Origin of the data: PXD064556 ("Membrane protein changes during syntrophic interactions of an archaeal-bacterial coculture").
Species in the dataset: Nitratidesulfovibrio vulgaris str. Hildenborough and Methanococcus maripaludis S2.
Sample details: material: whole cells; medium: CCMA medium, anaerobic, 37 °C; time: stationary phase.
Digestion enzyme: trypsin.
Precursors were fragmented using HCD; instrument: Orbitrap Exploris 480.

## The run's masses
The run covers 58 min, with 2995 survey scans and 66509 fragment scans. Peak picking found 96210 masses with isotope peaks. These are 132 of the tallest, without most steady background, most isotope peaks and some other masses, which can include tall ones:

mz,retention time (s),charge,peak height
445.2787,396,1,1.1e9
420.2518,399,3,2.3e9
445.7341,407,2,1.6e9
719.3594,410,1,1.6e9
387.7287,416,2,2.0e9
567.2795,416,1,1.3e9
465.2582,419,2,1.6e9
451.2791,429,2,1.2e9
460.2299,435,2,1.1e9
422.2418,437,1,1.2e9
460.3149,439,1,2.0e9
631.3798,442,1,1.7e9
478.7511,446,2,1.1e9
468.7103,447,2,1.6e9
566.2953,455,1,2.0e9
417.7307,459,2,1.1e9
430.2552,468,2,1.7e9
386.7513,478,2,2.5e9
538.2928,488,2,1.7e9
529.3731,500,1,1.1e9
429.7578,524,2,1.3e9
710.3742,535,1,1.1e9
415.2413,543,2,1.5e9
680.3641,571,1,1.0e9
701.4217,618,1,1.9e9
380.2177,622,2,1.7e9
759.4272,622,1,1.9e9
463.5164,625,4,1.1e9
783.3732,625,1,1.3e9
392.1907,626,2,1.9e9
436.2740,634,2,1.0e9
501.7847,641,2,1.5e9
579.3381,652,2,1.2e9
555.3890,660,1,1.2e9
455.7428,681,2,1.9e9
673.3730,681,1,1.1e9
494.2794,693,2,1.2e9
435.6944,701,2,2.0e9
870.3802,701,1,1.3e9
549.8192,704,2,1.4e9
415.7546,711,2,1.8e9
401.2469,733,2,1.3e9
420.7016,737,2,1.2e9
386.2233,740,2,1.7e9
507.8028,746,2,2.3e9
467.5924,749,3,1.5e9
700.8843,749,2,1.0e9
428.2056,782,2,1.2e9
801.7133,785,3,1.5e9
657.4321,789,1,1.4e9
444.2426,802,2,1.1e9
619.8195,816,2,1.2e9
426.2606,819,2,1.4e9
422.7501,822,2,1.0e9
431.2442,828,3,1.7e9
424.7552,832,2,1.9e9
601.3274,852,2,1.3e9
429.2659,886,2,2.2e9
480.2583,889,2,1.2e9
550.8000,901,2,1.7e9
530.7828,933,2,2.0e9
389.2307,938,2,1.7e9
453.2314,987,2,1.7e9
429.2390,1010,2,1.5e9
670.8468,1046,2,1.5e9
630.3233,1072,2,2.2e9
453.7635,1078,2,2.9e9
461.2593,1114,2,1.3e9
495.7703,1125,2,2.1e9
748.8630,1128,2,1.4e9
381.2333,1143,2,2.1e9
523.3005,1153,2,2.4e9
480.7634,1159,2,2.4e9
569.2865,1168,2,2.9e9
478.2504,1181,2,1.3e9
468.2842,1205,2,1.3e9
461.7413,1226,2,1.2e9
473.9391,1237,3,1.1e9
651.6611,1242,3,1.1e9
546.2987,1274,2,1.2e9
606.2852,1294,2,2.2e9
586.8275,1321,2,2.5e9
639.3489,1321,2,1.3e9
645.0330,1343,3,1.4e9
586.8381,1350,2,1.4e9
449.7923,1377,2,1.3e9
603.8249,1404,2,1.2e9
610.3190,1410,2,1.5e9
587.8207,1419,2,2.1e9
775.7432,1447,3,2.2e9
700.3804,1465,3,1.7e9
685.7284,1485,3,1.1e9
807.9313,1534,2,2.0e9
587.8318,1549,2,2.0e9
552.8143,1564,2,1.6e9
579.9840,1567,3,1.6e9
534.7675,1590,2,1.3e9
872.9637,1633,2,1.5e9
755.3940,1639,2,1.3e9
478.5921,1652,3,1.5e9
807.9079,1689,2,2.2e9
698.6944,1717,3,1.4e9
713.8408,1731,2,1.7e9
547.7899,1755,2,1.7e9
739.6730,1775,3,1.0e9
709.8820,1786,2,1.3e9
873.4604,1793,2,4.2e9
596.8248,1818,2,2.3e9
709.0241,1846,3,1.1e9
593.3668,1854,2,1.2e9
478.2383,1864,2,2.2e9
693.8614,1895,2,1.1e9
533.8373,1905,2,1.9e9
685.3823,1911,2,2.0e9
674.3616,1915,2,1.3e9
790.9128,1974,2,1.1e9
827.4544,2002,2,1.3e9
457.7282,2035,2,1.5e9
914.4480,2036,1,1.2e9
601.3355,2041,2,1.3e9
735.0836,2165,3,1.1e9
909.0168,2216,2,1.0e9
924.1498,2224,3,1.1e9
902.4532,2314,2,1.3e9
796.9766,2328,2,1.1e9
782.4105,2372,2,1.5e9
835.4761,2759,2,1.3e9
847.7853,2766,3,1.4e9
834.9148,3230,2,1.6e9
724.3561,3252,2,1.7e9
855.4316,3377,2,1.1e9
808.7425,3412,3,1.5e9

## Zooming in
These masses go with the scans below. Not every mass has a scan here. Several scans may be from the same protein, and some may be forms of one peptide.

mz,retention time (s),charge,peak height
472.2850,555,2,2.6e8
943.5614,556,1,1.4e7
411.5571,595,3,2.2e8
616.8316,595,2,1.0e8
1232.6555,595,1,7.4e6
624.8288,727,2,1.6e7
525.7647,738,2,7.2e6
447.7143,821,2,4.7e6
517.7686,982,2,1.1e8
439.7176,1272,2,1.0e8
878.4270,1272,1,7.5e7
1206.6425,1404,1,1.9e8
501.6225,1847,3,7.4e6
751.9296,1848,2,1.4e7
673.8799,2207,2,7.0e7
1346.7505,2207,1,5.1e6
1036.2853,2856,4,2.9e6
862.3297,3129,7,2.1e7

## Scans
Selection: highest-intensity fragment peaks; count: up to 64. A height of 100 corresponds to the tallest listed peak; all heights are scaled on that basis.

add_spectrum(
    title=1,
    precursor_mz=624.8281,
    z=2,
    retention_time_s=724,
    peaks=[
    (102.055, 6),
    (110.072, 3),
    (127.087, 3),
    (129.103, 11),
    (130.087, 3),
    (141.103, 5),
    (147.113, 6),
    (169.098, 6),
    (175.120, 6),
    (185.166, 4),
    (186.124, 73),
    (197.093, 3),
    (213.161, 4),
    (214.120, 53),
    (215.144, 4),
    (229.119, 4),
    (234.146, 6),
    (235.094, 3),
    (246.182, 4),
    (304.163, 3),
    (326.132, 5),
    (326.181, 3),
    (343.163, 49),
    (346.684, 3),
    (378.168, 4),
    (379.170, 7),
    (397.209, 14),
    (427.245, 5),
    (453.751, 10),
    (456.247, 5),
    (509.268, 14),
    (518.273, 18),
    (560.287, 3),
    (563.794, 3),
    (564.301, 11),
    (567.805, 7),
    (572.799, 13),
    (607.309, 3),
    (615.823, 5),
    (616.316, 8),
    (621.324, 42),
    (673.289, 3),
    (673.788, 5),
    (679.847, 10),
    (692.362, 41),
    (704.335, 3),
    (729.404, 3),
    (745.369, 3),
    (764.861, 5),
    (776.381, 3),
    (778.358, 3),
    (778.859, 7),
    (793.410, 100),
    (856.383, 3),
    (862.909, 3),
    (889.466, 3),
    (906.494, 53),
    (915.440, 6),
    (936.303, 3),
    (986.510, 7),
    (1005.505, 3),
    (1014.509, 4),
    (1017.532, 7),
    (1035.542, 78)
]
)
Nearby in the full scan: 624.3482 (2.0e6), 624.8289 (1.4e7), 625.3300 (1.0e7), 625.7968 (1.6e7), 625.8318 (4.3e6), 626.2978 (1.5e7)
Fragment matches:
m/z 102.055: Imm-E
m/z 110.072: Imm-H
m/z 175.120: y1
m/z 186.124: a2
m/z 197.093: b2-NH3
m/z 214.120: b2
m/z 229.119: VE internal
m/z 326.132: b3-NH3
m/z 343.163: b3
m/z 346.684: y6^2
m/z 397.209: y7^2
m/z 427.245: y3
m/z 453.751: y8^2
m/z 456.247: b4
m/z 509.268: y9-H2O^2
m/z 518.273: y9^2
m/z 564.301: y4
m/z 567.805: y10^2
m/z 615.823: parent-H2O^2
m/z 616.316: parent-NH3^2
m/z 621.324: y5
m/z 692.362: y6
m/z 776.381: y7-NH3
m/z 793.410: y7
m/z 889.466: y8-NH3
m/z 906.494: y8
m/z 1017.532: y9-H2O
m/z 1035.542: y9
Rank 1: NVEITAGHVH[Oxidation]R (confidence 70%)
Protein: Carbon monoxide-induced hydrogenase CooH, putative (DVU_2291, Q729Q8, Nitratidesulfovibrio vulgaris), if the peptide is right

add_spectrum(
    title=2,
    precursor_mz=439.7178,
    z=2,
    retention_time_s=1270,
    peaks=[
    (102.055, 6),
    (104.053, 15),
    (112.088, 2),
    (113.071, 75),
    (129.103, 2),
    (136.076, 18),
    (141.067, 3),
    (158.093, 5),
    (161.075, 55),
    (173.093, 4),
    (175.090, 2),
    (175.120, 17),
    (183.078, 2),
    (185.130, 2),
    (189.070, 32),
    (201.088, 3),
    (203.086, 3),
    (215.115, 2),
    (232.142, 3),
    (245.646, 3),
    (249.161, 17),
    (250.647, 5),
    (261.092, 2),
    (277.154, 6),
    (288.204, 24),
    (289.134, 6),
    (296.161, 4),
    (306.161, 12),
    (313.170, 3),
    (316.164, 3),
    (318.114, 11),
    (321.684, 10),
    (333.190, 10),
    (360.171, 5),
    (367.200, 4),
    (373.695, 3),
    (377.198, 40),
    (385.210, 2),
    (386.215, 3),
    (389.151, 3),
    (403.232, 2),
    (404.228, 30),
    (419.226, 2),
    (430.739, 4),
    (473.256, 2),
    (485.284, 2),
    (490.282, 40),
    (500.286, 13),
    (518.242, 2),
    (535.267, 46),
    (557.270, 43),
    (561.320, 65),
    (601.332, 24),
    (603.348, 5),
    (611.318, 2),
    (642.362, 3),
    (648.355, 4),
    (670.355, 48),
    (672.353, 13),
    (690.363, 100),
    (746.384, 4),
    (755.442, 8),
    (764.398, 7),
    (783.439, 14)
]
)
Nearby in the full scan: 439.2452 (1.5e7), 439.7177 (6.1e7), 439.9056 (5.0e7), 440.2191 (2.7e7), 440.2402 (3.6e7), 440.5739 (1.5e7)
Fragment matches:
m/z 102.055: Imm-E
m/z 104.053: Imm-M
m/z 112.088: Imm-R-NH3
m/z 158.093: y1-NH3
m/z 161.075: a2
m/z 173.093: EA-CO internal
m/z 175.090: AM-CO internal
m/z 175.120: y1
m/z 183.078: EA-H2O internal
m/z 185.130: AL internal
m/z 189.070: b2
m/z 201.088: EA internal
m/z 203.086: AM internal
m/z 245.646: y4^2
m/z 261.092: ME internal
m/z 289.134: y2-NH3
m/z 306.161: y2
m/z 318.114: b3
m/z 360.171: y3-NH3
m/z 377.198: y3
m/z 385.210: EALA internal
m/z 389.151: b4
m/z 473.256: y4-NH3
m/z 490.282: y4
m/z 561.320: y5
m/z 672.353: y6-H2O
m/z 690.363: y6
Rank 1: GMEALAMR (confidence 99%)
Protein: Carbon monoxide-induced hydrogenase CooH, putative (DVU_2291, Q729Q8, Nitratidesulfovibrio vulgaris)
Another precursor seems to contribute: AVRDDLIMATGR/3 at m/z 439.91, with y2 232.142, y3 333.190, y4 404.228, y5 535.267, b5 557.270, y6 648.355, b6 670.355, b7 783.439

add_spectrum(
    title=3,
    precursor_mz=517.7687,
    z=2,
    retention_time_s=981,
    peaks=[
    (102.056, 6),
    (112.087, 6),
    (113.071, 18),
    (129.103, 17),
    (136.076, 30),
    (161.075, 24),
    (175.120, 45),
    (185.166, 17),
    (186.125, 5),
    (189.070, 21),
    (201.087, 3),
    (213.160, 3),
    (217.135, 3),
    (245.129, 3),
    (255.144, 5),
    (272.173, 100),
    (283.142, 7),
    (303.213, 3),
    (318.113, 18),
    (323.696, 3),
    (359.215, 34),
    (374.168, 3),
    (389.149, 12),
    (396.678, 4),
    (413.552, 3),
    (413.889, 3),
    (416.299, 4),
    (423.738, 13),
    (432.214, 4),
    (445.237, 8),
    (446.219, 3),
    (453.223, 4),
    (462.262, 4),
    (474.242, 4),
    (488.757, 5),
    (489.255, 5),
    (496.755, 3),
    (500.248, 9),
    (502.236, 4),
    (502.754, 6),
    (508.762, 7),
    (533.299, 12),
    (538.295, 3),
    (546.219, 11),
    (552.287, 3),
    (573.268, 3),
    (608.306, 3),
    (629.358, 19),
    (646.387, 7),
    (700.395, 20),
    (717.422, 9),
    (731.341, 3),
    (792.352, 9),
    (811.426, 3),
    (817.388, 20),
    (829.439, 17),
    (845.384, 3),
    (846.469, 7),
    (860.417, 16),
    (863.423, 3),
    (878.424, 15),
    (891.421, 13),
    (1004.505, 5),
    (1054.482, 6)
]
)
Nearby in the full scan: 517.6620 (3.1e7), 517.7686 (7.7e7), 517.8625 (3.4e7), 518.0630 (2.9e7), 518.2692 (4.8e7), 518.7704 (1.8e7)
Against scan 2, the neutral mass is about 156.10 Da heavier. The peaks in common include scan 2's b2, b3, b4 and y1. Moved by the same mass, divided by the ion's charge: that scan's y2 to 462.262 (y3 here), y3 to 533.299 (y4 here), y4 to 646.387 (y5 here), y4^2 to 323.696 (y5^2 here), y5 to 717.422 (y6 here).
Fragment matches:
m/z 102.056: Imm-E
m/z 112.087: Imm-R-NH3
m/z 161.075: a2
m/z 175.120: y1
m/z 189.070: b2
m/z 201.087: EA internal
m/z 318.113: b3
m/z 323.696: y5^2
m/z 359.215: y6^2
m/z 389.149: b4
m/z 423.738: y7^2
m/z 445.237: y3-NH3
m/z 462.262: y3
m/z 474.242: a5
m/z 489.255: y8^2
m/z 502.236: b5
m/z 508.762: parent-H2O^2
m/z 533.299: y4
m/z 573.268: b6
m/z 629.358: y5-NH3
m/z 646.387: y5
m/z 700.395: y6-NH3
m/z 717.422: y6
m/z 829.439: y7-NH3
m/z 846.469: y7
m/z 860.417: b8
Rank 1: GMEALAMRR (confidence 99%)
Protein: Carbon monoxide-induced hydrogenase CooH, putative (DVU_2291, Q729Q8, Nitratidesulfovibrio vulgaris)

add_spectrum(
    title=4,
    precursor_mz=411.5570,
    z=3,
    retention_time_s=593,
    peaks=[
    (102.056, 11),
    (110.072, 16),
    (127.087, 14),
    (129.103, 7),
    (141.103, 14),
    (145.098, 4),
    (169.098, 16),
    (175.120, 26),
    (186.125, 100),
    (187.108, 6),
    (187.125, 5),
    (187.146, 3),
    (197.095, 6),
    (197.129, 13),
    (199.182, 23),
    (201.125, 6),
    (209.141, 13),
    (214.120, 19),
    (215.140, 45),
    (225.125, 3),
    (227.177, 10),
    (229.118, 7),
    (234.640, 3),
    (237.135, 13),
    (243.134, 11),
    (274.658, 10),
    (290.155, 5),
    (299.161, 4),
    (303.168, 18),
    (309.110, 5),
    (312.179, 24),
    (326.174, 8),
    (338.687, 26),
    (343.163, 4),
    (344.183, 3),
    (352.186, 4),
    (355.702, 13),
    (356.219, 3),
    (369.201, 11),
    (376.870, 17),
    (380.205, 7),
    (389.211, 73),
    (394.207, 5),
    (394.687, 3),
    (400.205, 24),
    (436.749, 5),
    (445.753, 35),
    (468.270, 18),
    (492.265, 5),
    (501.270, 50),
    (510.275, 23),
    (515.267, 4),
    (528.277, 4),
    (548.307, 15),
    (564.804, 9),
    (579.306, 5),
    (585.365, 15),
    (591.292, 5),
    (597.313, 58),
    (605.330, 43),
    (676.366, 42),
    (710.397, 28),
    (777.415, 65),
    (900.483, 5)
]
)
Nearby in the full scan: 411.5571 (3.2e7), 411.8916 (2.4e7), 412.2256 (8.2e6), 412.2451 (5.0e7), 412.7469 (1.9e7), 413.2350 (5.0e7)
Fragment matches:
m/z 102.056: Imm-E
m/z 110.072: Imm-H
m/z 175.120: y1
m/z 186.125: a2
m/z 187.146: IT-CO internal
m/z 197.095: b2-NH3
m/z 197.129: IT-H2O internal
m/z 201.125: VE-CO internal
m/z 209.141: HV-CO internal
m/z 214.120: b2
m/z 215.140: IT internal
m/z 225.125: EI-H2O internal
m/z 229.118: VE internal
m/z 237.135: HV internal
m/z 243.134: EI internal
m/z 274.658: y4^2
m/z 303.168: y5^2
m/z 312.179: y2
m/z 326.174: EIT-H2O internal
m/z 338.687: y6^2
m/z 343.163: b3
m/z 344.183: EIT internal
m/z 380.205: y7-H2O^2
m/z 389.211: y7^2
m/z 436.749: y8-H2O^2
m/z 445.753: y8^2
m/z 501.270: y9-H2O^2
m/z 510.275: y9^2
m/z 548.307: y4
m/z 605.330: y5
m/z 676.366: y6
m/z 777.415: y7
Rank 1: NVEITAGHVHR (confidence 99%)
Protein: Carbon monoxide-induced hydrogenase CooH, putative (DVU_2291, Q729Q8, Nitratidesulfovibrio vulgaris)
Another precursor seems to contribute: ILEVHGR/2 at m/z 412.25, with b2 227.177, b3 356.219, y3 369.201, y4 468.270, y5 597.313, y6 710.397

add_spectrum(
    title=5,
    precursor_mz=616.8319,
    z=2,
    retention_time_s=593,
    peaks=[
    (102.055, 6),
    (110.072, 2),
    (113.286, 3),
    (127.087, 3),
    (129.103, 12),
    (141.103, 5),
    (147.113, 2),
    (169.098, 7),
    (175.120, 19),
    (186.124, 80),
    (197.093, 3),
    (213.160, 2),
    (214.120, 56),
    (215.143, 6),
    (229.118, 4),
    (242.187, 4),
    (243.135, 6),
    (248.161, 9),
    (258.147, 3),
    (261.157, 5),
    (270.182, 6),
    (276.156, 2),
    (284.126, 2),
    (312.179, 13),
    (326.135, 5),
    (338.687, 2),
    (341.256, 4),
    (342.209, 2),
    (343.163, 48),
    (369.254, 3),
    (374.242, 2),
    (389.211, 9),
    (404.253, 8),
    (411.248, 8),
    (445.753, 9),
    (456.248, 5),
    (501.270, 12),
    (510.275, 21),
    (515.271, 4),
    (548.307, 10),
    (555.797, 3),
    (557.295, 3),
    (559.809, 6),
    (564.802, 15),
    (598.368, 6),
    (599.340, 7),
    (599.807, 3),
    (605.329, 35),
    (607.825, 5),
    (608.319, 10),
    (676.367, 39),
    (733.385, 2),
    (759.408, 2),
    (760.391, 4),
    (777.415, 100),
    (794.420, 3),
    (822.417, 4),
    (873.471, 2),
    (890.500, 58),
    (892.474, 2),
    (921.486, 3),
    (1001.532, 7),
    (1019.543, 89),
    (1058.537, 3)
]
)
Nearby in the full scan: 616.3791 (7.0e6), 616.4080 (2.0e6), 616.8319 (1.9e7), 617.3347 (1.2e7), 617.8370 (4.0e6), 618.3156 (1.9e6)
The same neutral mass as scan 4, at another charge and at about the same time. Shared peaks include scan 4's y4, y5, y6, y6^2, y7, y7^2, y8^2 and y9^2.
Fragment matches:
m/z 102.055: Imm-E
m/z 110.072: Imm-H
m/z 175.120: y1
m/z 186.124: a2
m/z 197.093: b2-NH3
m/z 214.120: b2
m/z 229.118: VE internal
m/z 243.135: EI internal
m/z 312.179: y2
m/z 326.135: b3-NH3
m/z 338.687: y6^2
m/z 343.163: b3
m/z 389.211: y7^2
m/z 411.248: y3
m/z 445.753: y8^2
m/z 456.248: b4
m/z 501.270: y9-H2O^2
m/z 510.275: y9^2
m/z 548.307: y4
m/z 557.295: b5
m/z 559.809: y10^2
m/z 605.329: y5
m/z 607.825: parent-H2O^2
m/z 608.319: parent-NH3^2
m/z 676.367: y6
m/z 759.408: y7-H2O
m/z 760.391: y7-NH3
m/z 777.415: y7
m/z 794.420: a8
m/z 822.417: b8
m/z 873.471: y8-NH3
m/z 890.500: y8
m/z 921.486: b9
m/z 1001.532: y9-H2O
m/z 1019.543: y9
m/z 1058.537: b10
Rank 1: NVEITAGHVHR (confidence 99%)
Protein: Carbon monoxide-induced hydrogenase CooH, putative (DVU_2291, Q729Q8, Nitratidesulfovibrio vulgaris)

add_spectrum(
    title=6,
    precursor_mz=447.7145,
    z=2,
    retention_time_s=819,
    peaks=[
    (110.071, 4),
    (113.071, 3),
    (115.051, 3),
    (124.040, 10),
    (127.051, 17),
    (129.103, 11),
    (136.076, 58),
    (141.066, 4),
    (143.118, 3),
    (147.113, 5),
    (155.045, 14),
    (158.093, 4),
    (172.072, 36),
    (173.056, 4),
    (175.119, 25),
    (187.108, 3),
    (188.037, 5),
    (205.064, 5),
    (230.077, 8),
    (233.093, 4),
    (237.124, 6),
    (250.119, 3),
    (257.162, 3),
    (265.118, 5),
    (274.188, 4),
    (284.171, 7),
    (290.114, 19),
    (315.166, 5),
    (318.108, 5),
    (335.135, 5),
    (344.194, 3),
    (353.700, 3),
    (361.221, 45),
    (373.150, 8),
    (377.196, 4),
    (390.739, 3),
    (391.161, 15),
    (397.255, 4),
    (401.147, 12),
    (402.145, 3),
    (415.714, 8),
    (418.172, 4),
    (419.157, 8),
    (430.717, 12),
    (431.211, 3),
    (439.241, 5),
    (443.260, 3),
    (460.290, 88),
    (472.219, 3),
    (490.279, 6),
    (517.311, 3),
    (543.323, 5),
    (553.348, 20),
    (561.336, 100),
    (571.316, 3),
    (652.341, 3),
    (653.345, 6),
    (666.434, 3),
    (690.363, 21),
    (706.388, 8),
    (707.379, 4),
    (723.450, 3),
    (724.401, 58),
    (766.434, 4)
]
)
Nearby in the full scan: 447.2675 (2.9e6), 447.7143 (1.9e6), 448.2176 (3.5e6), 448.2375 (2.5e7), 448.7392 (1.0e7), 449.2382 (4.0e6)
Relative to scan 2, the neutral mass is about 15.99 Da heavier. Recurring here: that scan's y1, y3, y4 and y6. Shifted by that mass: that scan's b2 to 205.064.
Fragment matches:
m/z 141.066: b2-CH4SO
m/z 158.093: y1-NH3
m/z 175.119: y1
m/z 205.064: b2
m/z 377.196: y3
m/z 415.714: parent-CH4SO^2
m/z 490.279: y4
m/z 690.363: y6
Rank 1: GM[Oxidation]EALAMR (confidence 90%)
Protein: Carbon monoxide-induced hydrogenase CooH, putative (DVU_2291, Q729Q8, Nitratidesulfovibrio vulgaris)
Another precursor seems to contribute: GNYTVSVR/2 at m/z 448.24, with b2 172.072, y2 274.188, b3 335.135, y3 361.221, y4 460.290, y5 561.336, y6 724.401

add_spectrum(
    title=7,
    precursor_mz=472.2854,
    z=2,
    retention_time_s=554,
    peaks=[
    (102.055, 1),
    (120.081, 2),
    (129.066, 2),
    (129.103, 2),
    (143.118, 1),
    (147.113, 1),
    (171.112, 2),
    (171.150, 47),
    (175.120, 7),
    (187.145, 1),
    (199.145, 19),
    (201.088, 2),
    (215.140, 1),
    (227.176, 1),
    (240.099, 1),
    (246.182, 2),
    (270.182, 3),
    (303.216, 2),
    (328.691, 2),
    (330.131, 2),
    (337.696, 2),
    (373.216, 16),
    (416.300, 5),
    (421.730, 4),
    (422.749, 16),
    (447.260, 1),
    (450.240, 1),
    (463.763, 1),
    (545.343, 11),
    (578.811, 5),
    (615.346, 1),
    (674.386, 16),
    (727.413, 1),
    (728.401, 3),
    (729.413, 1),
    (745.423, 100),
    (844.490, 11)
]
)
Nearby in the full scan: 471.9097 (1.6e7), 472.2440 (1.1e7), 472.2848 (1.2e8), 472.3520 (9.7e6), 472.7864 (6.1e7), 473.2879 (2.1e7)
Fragment matches:
m/z 102.055: Imm-E
m/z 143.118: VA-CO internal
m/z 171.112: VA internal
m/z 171.150: a2
m/z 175.120: y1
m/z 199.145: b2
m/z 201.088: AE internal
m/z 270.182: b3
m/z 303.216: y2
m/z 328.691: y5-H2O^2
m/z 330.131: AEE internal
m/z 337.696: y5^2
m/z 373.216: y6^2
m/z 416.300: y3
m/z 422.749: y7^2
m/z 545.343: y4
m/z 674.386: y5
m/z 727.413: y6-H2O
m/z 728.401: y6-NH3
m/z 745.423: y6
m/z 844.490: y7
Rank 1: VVAEEIKR (confidence 99%)
Protein: Carbon monoxide-induced hydrogenase CooH, putative (DVU_2291, Q729Q8, Nitratidesulfovibrio vulgaris)

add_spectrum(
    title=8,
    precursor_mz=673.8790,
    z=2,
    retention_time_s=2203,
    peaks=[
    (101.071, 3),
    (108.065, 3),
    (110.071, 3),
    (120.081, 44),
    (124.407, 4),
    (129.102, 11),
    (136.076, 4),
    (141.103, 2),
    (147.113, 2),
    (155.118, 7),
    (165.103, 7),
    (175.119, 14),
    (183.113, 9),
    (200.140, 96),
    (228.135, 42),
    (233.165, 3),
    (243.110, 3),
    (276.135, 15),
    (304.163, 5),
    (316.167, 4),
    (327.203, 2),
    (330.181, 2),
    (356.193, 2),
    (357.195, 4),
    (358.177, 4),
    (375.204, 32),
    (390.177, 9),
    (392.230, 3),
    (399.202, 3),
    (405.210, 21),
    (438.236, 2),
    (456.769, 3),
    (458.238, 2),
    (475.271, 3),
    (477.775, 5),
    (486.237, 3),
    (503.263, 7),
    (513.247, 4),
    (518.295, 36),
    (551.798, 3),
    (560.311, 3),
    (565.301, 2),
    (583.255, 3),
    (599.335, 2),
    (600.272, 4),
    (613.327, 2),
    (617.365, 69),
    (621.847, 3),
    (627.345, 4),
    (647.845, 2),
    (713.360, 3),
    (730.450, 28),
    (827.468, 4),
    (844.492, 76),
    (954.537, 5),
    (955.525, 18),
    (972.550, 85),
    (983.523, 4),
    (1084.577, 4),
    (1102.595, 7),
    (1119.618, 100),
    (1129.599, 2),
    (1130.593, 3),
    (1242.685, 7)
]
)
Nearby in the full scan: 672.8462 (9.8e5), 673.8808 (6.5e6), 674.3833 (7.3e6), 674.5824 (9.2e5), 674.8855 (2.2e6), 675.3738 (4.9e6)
Fragment matches:
m/z 101.071: Imm-Q
m/z 120.081: Imm-F
m/z 175.119: y1
m/z 200.140: a2
m/z 228.135: b2
m/z 243.110: QN internal
m/z 276.135: FQ internal
m/z 304.163: y2
m/z 327.203: NIV internal
m/z 356.193: QNI internal
m/z 357.195: b3-H2O
m/z 358.177: b3-NH3
m/z 375.204: b3
m/z 390.177: FQN internal
m/z 405.210: y3
m/z 475.271: a4
m/z 477.775: y8-H2O^2
m/z 486.237: b4-NH3
m/z 503.263: b4
m/z 518.295: y4
m/z 551.798: y9-NH3^2
m/z 560.311: y9^2
m/z 617.365: y5
m/z 713.360: b6-NH3
m/z 730.450: y6
m/z 827.468: y7-NH3
m/z 844.492: y7
m/z 954.537: y8-H2O
m/z 955.525: y8-NH3
m/z 972.550: y8
m/z 1102.595: y9-NH3
m/z 1119.618: y9
Rank 1: NLFQNIVLTER (confidence 99%)
Protein: Carbon monoxide-induced hydrogenase CooH, putative (DVU_2291, Q729Q8, Nitratidesulfovibrio vulgaris)

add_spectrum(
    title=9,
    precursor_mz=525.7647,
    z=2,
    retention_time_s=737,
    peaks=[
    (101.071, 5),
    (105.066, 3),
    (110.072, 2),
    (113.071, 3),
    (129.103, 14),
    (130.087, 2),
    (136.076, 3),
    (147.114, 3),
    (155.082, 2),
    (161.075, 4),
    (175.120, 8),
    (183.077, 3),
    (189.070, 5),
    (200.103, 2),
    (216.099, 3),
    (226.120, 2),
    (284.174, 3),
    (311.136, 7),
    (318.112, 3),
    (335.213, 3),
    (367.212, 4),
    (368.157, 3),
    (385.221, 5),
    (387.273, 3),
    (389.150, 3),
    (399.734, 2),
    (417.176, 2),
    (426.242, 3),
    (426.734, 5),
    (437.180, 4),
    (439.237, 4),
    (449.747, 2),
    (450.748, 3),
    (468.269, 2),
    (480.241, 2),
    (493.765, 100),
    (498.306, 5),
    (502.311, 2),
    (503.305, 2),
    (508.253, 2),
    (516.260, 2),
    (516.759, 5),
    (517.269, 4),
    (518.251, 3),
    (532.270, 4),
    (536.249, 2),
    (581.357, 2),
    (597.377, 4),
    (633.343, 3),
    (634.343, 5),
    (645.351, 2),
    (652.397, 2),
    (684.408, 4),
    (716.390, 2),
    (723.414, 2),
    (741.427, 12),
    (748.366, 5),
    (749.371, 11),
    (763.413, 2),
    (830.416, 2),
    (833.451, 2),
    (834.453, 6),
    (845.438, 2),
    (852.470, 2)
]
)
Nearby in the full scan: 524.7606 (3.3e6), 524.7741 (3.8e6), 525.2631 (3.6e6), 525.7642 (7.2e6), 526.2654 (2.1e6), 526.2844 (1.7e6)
Against scan 3, this peptide measures about 15.99 Da heavier. Shared peaks include that scan's b2, b3, b4 and y1. Moved by the same mass, divided by the ion's charge: that scan's y6^2 to 367.212.
Fragment matches:
m/z 161.075: a2
m/z 175.120: y1
m/z 189.070: b2
m/z 318.112: b3
m/z 335.213: y6-CH4SO^2
m/z 367.212: y6^2
m/z 389.150: b4
m/z 493.765: parent-CH4SO^2
m/z 516.759: parent-H2O^2
m/z 532.270: y4-NH3
m/z 645.351: y5-NH3
m/z 716.390: y6-NH3
m/z 845.438: y7-NH3
Rank 1: GMEALAM[Oxidation]RR (confidence 90%)
Protein: Carbon monoxide-induced hydrogenase CooH, putative (DVU_2291, Q729Q8, Nitratidesulfovibrio vulgaris)

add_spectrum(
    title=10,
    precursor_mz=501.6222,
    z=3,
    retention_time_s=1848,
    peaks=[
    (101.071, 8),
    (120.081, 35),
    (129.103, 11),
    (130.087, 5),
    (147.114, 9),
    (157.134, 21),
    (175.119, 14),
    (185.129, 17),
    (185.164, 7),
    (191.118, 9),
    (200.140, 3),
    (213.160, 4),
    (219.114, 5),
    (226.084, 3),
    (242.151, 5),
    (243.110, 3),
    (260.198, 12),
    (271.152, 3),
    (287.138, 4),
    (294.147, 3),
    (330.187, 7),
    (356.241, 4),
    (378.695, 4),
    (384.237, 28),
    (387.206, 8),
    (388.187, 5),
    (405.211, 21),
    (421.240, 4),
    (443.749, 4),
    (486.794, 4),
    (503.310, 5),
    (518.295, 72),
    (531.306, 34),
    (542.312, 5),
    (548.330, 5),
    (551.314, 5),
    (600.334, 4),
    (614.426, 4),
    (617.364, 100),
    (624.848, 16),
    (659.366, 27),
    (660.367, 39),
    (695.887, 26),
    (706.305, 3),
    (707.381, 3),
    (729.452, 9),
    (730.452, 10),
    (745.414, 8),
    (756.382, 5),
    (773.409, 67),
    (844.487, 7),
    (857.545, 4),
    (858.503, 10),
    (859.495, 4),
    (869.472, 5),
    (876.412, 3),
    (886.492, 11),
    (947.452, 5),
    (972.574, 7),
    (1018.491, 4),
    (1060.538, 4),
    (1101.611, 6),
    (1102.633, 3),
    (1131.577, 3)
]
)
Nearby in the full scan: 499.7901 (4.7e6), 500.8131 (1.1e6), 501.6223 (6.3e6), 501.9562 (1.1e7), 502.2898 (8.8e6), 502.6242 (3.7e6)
Against scan 8, the neutral mass is about 156.10 Da heavier. Shared peaks include that scan's y1, y3, y4, y5, y6 and y7. Moved by the same mass: scan 8's b2 to 384.237 (b3 here), b3 to 531.306 (b4 here), b4 to 659.366 (b5 here).
Fragment matches:
m/z 101.071: Imm-Q
m/z 120.081: Imm-F
m/z 175.119: y1
m/z 185.164: IV-CO internal
m/z 213.160: IV internal
m/z 243.110: QN internal
m/z 271.152: b2
m/z 287.138: y2-NH3
m/z 330.187: b5^2
m/z 356.241: a3
m/z 378.695: b6-NH3^2
m/z 384.237: b3
m/z 387.206: b6^2
m/z 388.187: y3-NH3
m/z 405.211: y3
m/z 443.749: b7^2
m/z 503.310: a4
m/z 518.295: y4
m/z 531.306: b4
m/z 600.334: y5-NH3
m/z 617.364: y5
m/z 659.366: b5
m/z 730.452: y6
m/z 745.414: a6
m/z 756.382: b6-NH3
m/z 773.409: b6
m/z 844.487: y7
m/z 858.503: a7
m/z 869.472: b7-NH3
m/z 886.492: b7
m/z 1101.611: y9-H2O
Rank 1: RNLFQNIVLTER (confidence 99%)
Protein: Carbon monoxide-induced hydrogenase CooH, putative (DVU_2291, Q729Q8, Nitratidesulfovibrio vulgaris)

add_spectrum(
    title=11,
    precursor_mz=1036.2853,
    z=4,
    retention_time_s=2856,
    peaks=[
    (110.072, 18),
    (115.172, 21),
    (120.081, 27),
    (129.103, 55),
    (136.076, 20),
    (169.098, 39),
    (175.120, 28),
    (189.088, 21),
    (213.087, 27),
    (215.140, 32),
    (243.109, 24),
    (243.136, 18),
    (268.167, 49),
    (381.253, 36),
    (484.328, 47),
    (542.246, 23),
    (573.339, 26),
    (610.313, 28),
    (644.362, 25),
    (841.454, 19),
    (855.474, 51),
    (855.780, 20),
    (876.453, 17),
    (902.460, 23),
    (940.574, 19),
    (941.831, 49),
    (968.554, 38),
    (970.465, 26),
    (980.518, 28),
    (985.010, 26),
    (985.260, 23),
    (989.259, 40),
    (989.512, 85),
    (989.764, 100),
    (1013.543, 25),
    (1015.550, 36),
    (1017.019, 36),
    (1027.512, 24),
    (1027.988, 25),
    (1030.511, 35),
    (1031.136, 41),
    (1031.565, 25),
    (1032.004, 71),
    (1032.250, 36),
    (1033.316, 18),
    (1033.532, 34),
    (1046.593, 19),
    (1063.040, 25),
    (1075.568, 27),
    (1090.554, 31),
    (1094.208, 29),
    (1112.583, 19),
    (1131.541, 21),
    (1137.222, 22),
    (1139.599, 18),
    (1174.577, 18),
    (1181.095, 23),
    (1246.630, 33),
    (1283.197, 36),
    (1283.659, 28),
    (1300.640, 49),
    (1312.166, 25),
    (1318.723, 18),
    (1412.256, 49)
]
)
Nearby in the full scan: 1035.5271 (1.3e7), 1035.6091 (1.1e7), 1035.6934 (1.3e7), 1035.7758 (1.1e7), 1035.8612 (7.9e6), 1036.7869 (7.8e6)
Fragment matches:
m/z 110.072: Imm-H
m/z 120.081: Imm-F
m/z 136.076: Imm-Y
m/z 175.120: y1
m/z 189.088: b2
m/z 268.167: GPL internal
m/z 573.339: y5
m/z 876.453: y23^3
m/z 902.460: y8
m/z 941.831: y25^3
m/z 970.465: y16^2
m/z 989.259: y35^4
m/z 989.512: y35^4+i
m/z 989.764: y35^4+2i
m/z 1015.550: y9
m/z 1412.256: y25^2
Rank 1: STPDSTTQTWTLPVGPLHVALEEPMYFKLDVDGEIVR (confidence 60%)
Protein: Carbon monoxide-induced hydrogenase CooH, putative (DVU_2291, Q729Q8, Nitratidesulfovibrio vulgaris), if the peptide is right

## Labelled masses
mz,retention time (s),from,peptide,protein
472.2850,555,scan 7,VVAEEIKR,"Carbon monoxide-induced hydrogenase CooH, putative (Q729Q8)"
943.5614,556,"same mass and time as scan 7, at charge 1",VVAEEIKR,"Carbon monoxide-induced hydrogenase CooH, putative (Q729Q8)"
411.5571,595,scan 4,NVEITAGHVHR,"Carbon monoxide-induced hydrogenase CooH, putative (Q729Q8)"
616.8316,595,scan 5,NVEITAGHVHR,"Carbon monoxide-induced hydrogenase CooH, putative (Q729Q8)"
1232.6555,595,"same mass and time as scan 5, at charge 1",NVEITAGHVHR,"Carbon monoxide-induced hydrogenase CooH, putative (Q729Q8)"
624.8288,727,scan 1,NVEITAGHVH[Oxidation]R (uncertain),"Carbon monoxide-induced hydrogenase CooH, putative (Q729Q8), if the peptide is right"
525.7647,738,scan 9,GMEALAM[Oxidation]RR,"Carbon monoxide-induced hydrogenase CooH, putative (Q729Q8)"
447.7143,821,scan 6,GM[Oxidation]EALAMR,"Carbon monoxide-induced hydrogenase CooH, putative (Q729Q8)"
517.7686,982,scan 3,GMEALAMRR,"Carbon monoxide-induced hydrogenase CooH, putative (Q729Q8)"
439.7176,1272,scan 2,GMEALAMR,"Carbon monoxide-induced hydrogenase CooH, putative (Q729Q8)"
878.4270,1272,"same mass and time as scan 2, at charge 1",GMEALAMR,"Carbon monoxide-induced hydrogenase CooH, putative (Q729Q8)"
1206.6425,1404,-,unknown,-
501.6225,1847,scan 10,RNLFQNIVLTER,"Carbon monoxide-induced hydrogenase CooH, putative (Q729Q8)"
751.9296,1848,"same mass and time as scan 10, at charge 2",RNLFQNIVLTER,"Carbon monoxide-induced hydrogenase CooH, putative (Q729Q8)"
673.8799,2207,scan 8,NLFQNIVLTER,"Carbon monoxide-induced hydrogenase CooH, putative (Q729Q8)"
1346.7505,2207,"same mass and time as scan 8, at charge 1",NLFQNIVLTER,"Carbon monoxide-induced hydrogenase CooH, putative (Q729Q8)"
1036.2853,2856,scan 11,STPDSTTQTWTLPVGPLHVALEEPMYFKLDVDGEIVR (uncertain),"Carbon monoxide-induced hydrogenase CooH, putative (Q729Q8), if the peptide is right"
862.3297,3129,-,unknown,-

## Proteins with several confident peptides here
- Scans 2, 3, 4, 5, 6, 7, 8, 9 and 10: 6 peptides of Carbon monoxide-induced hydrogenase CooH, putative (DVU_2291, Q729Q8, Nitratidesulfovibrio vulgaris). These scans cover residues 39-69 and 103-110 of its 366 residues. Scans 1 and 11 may belong here too.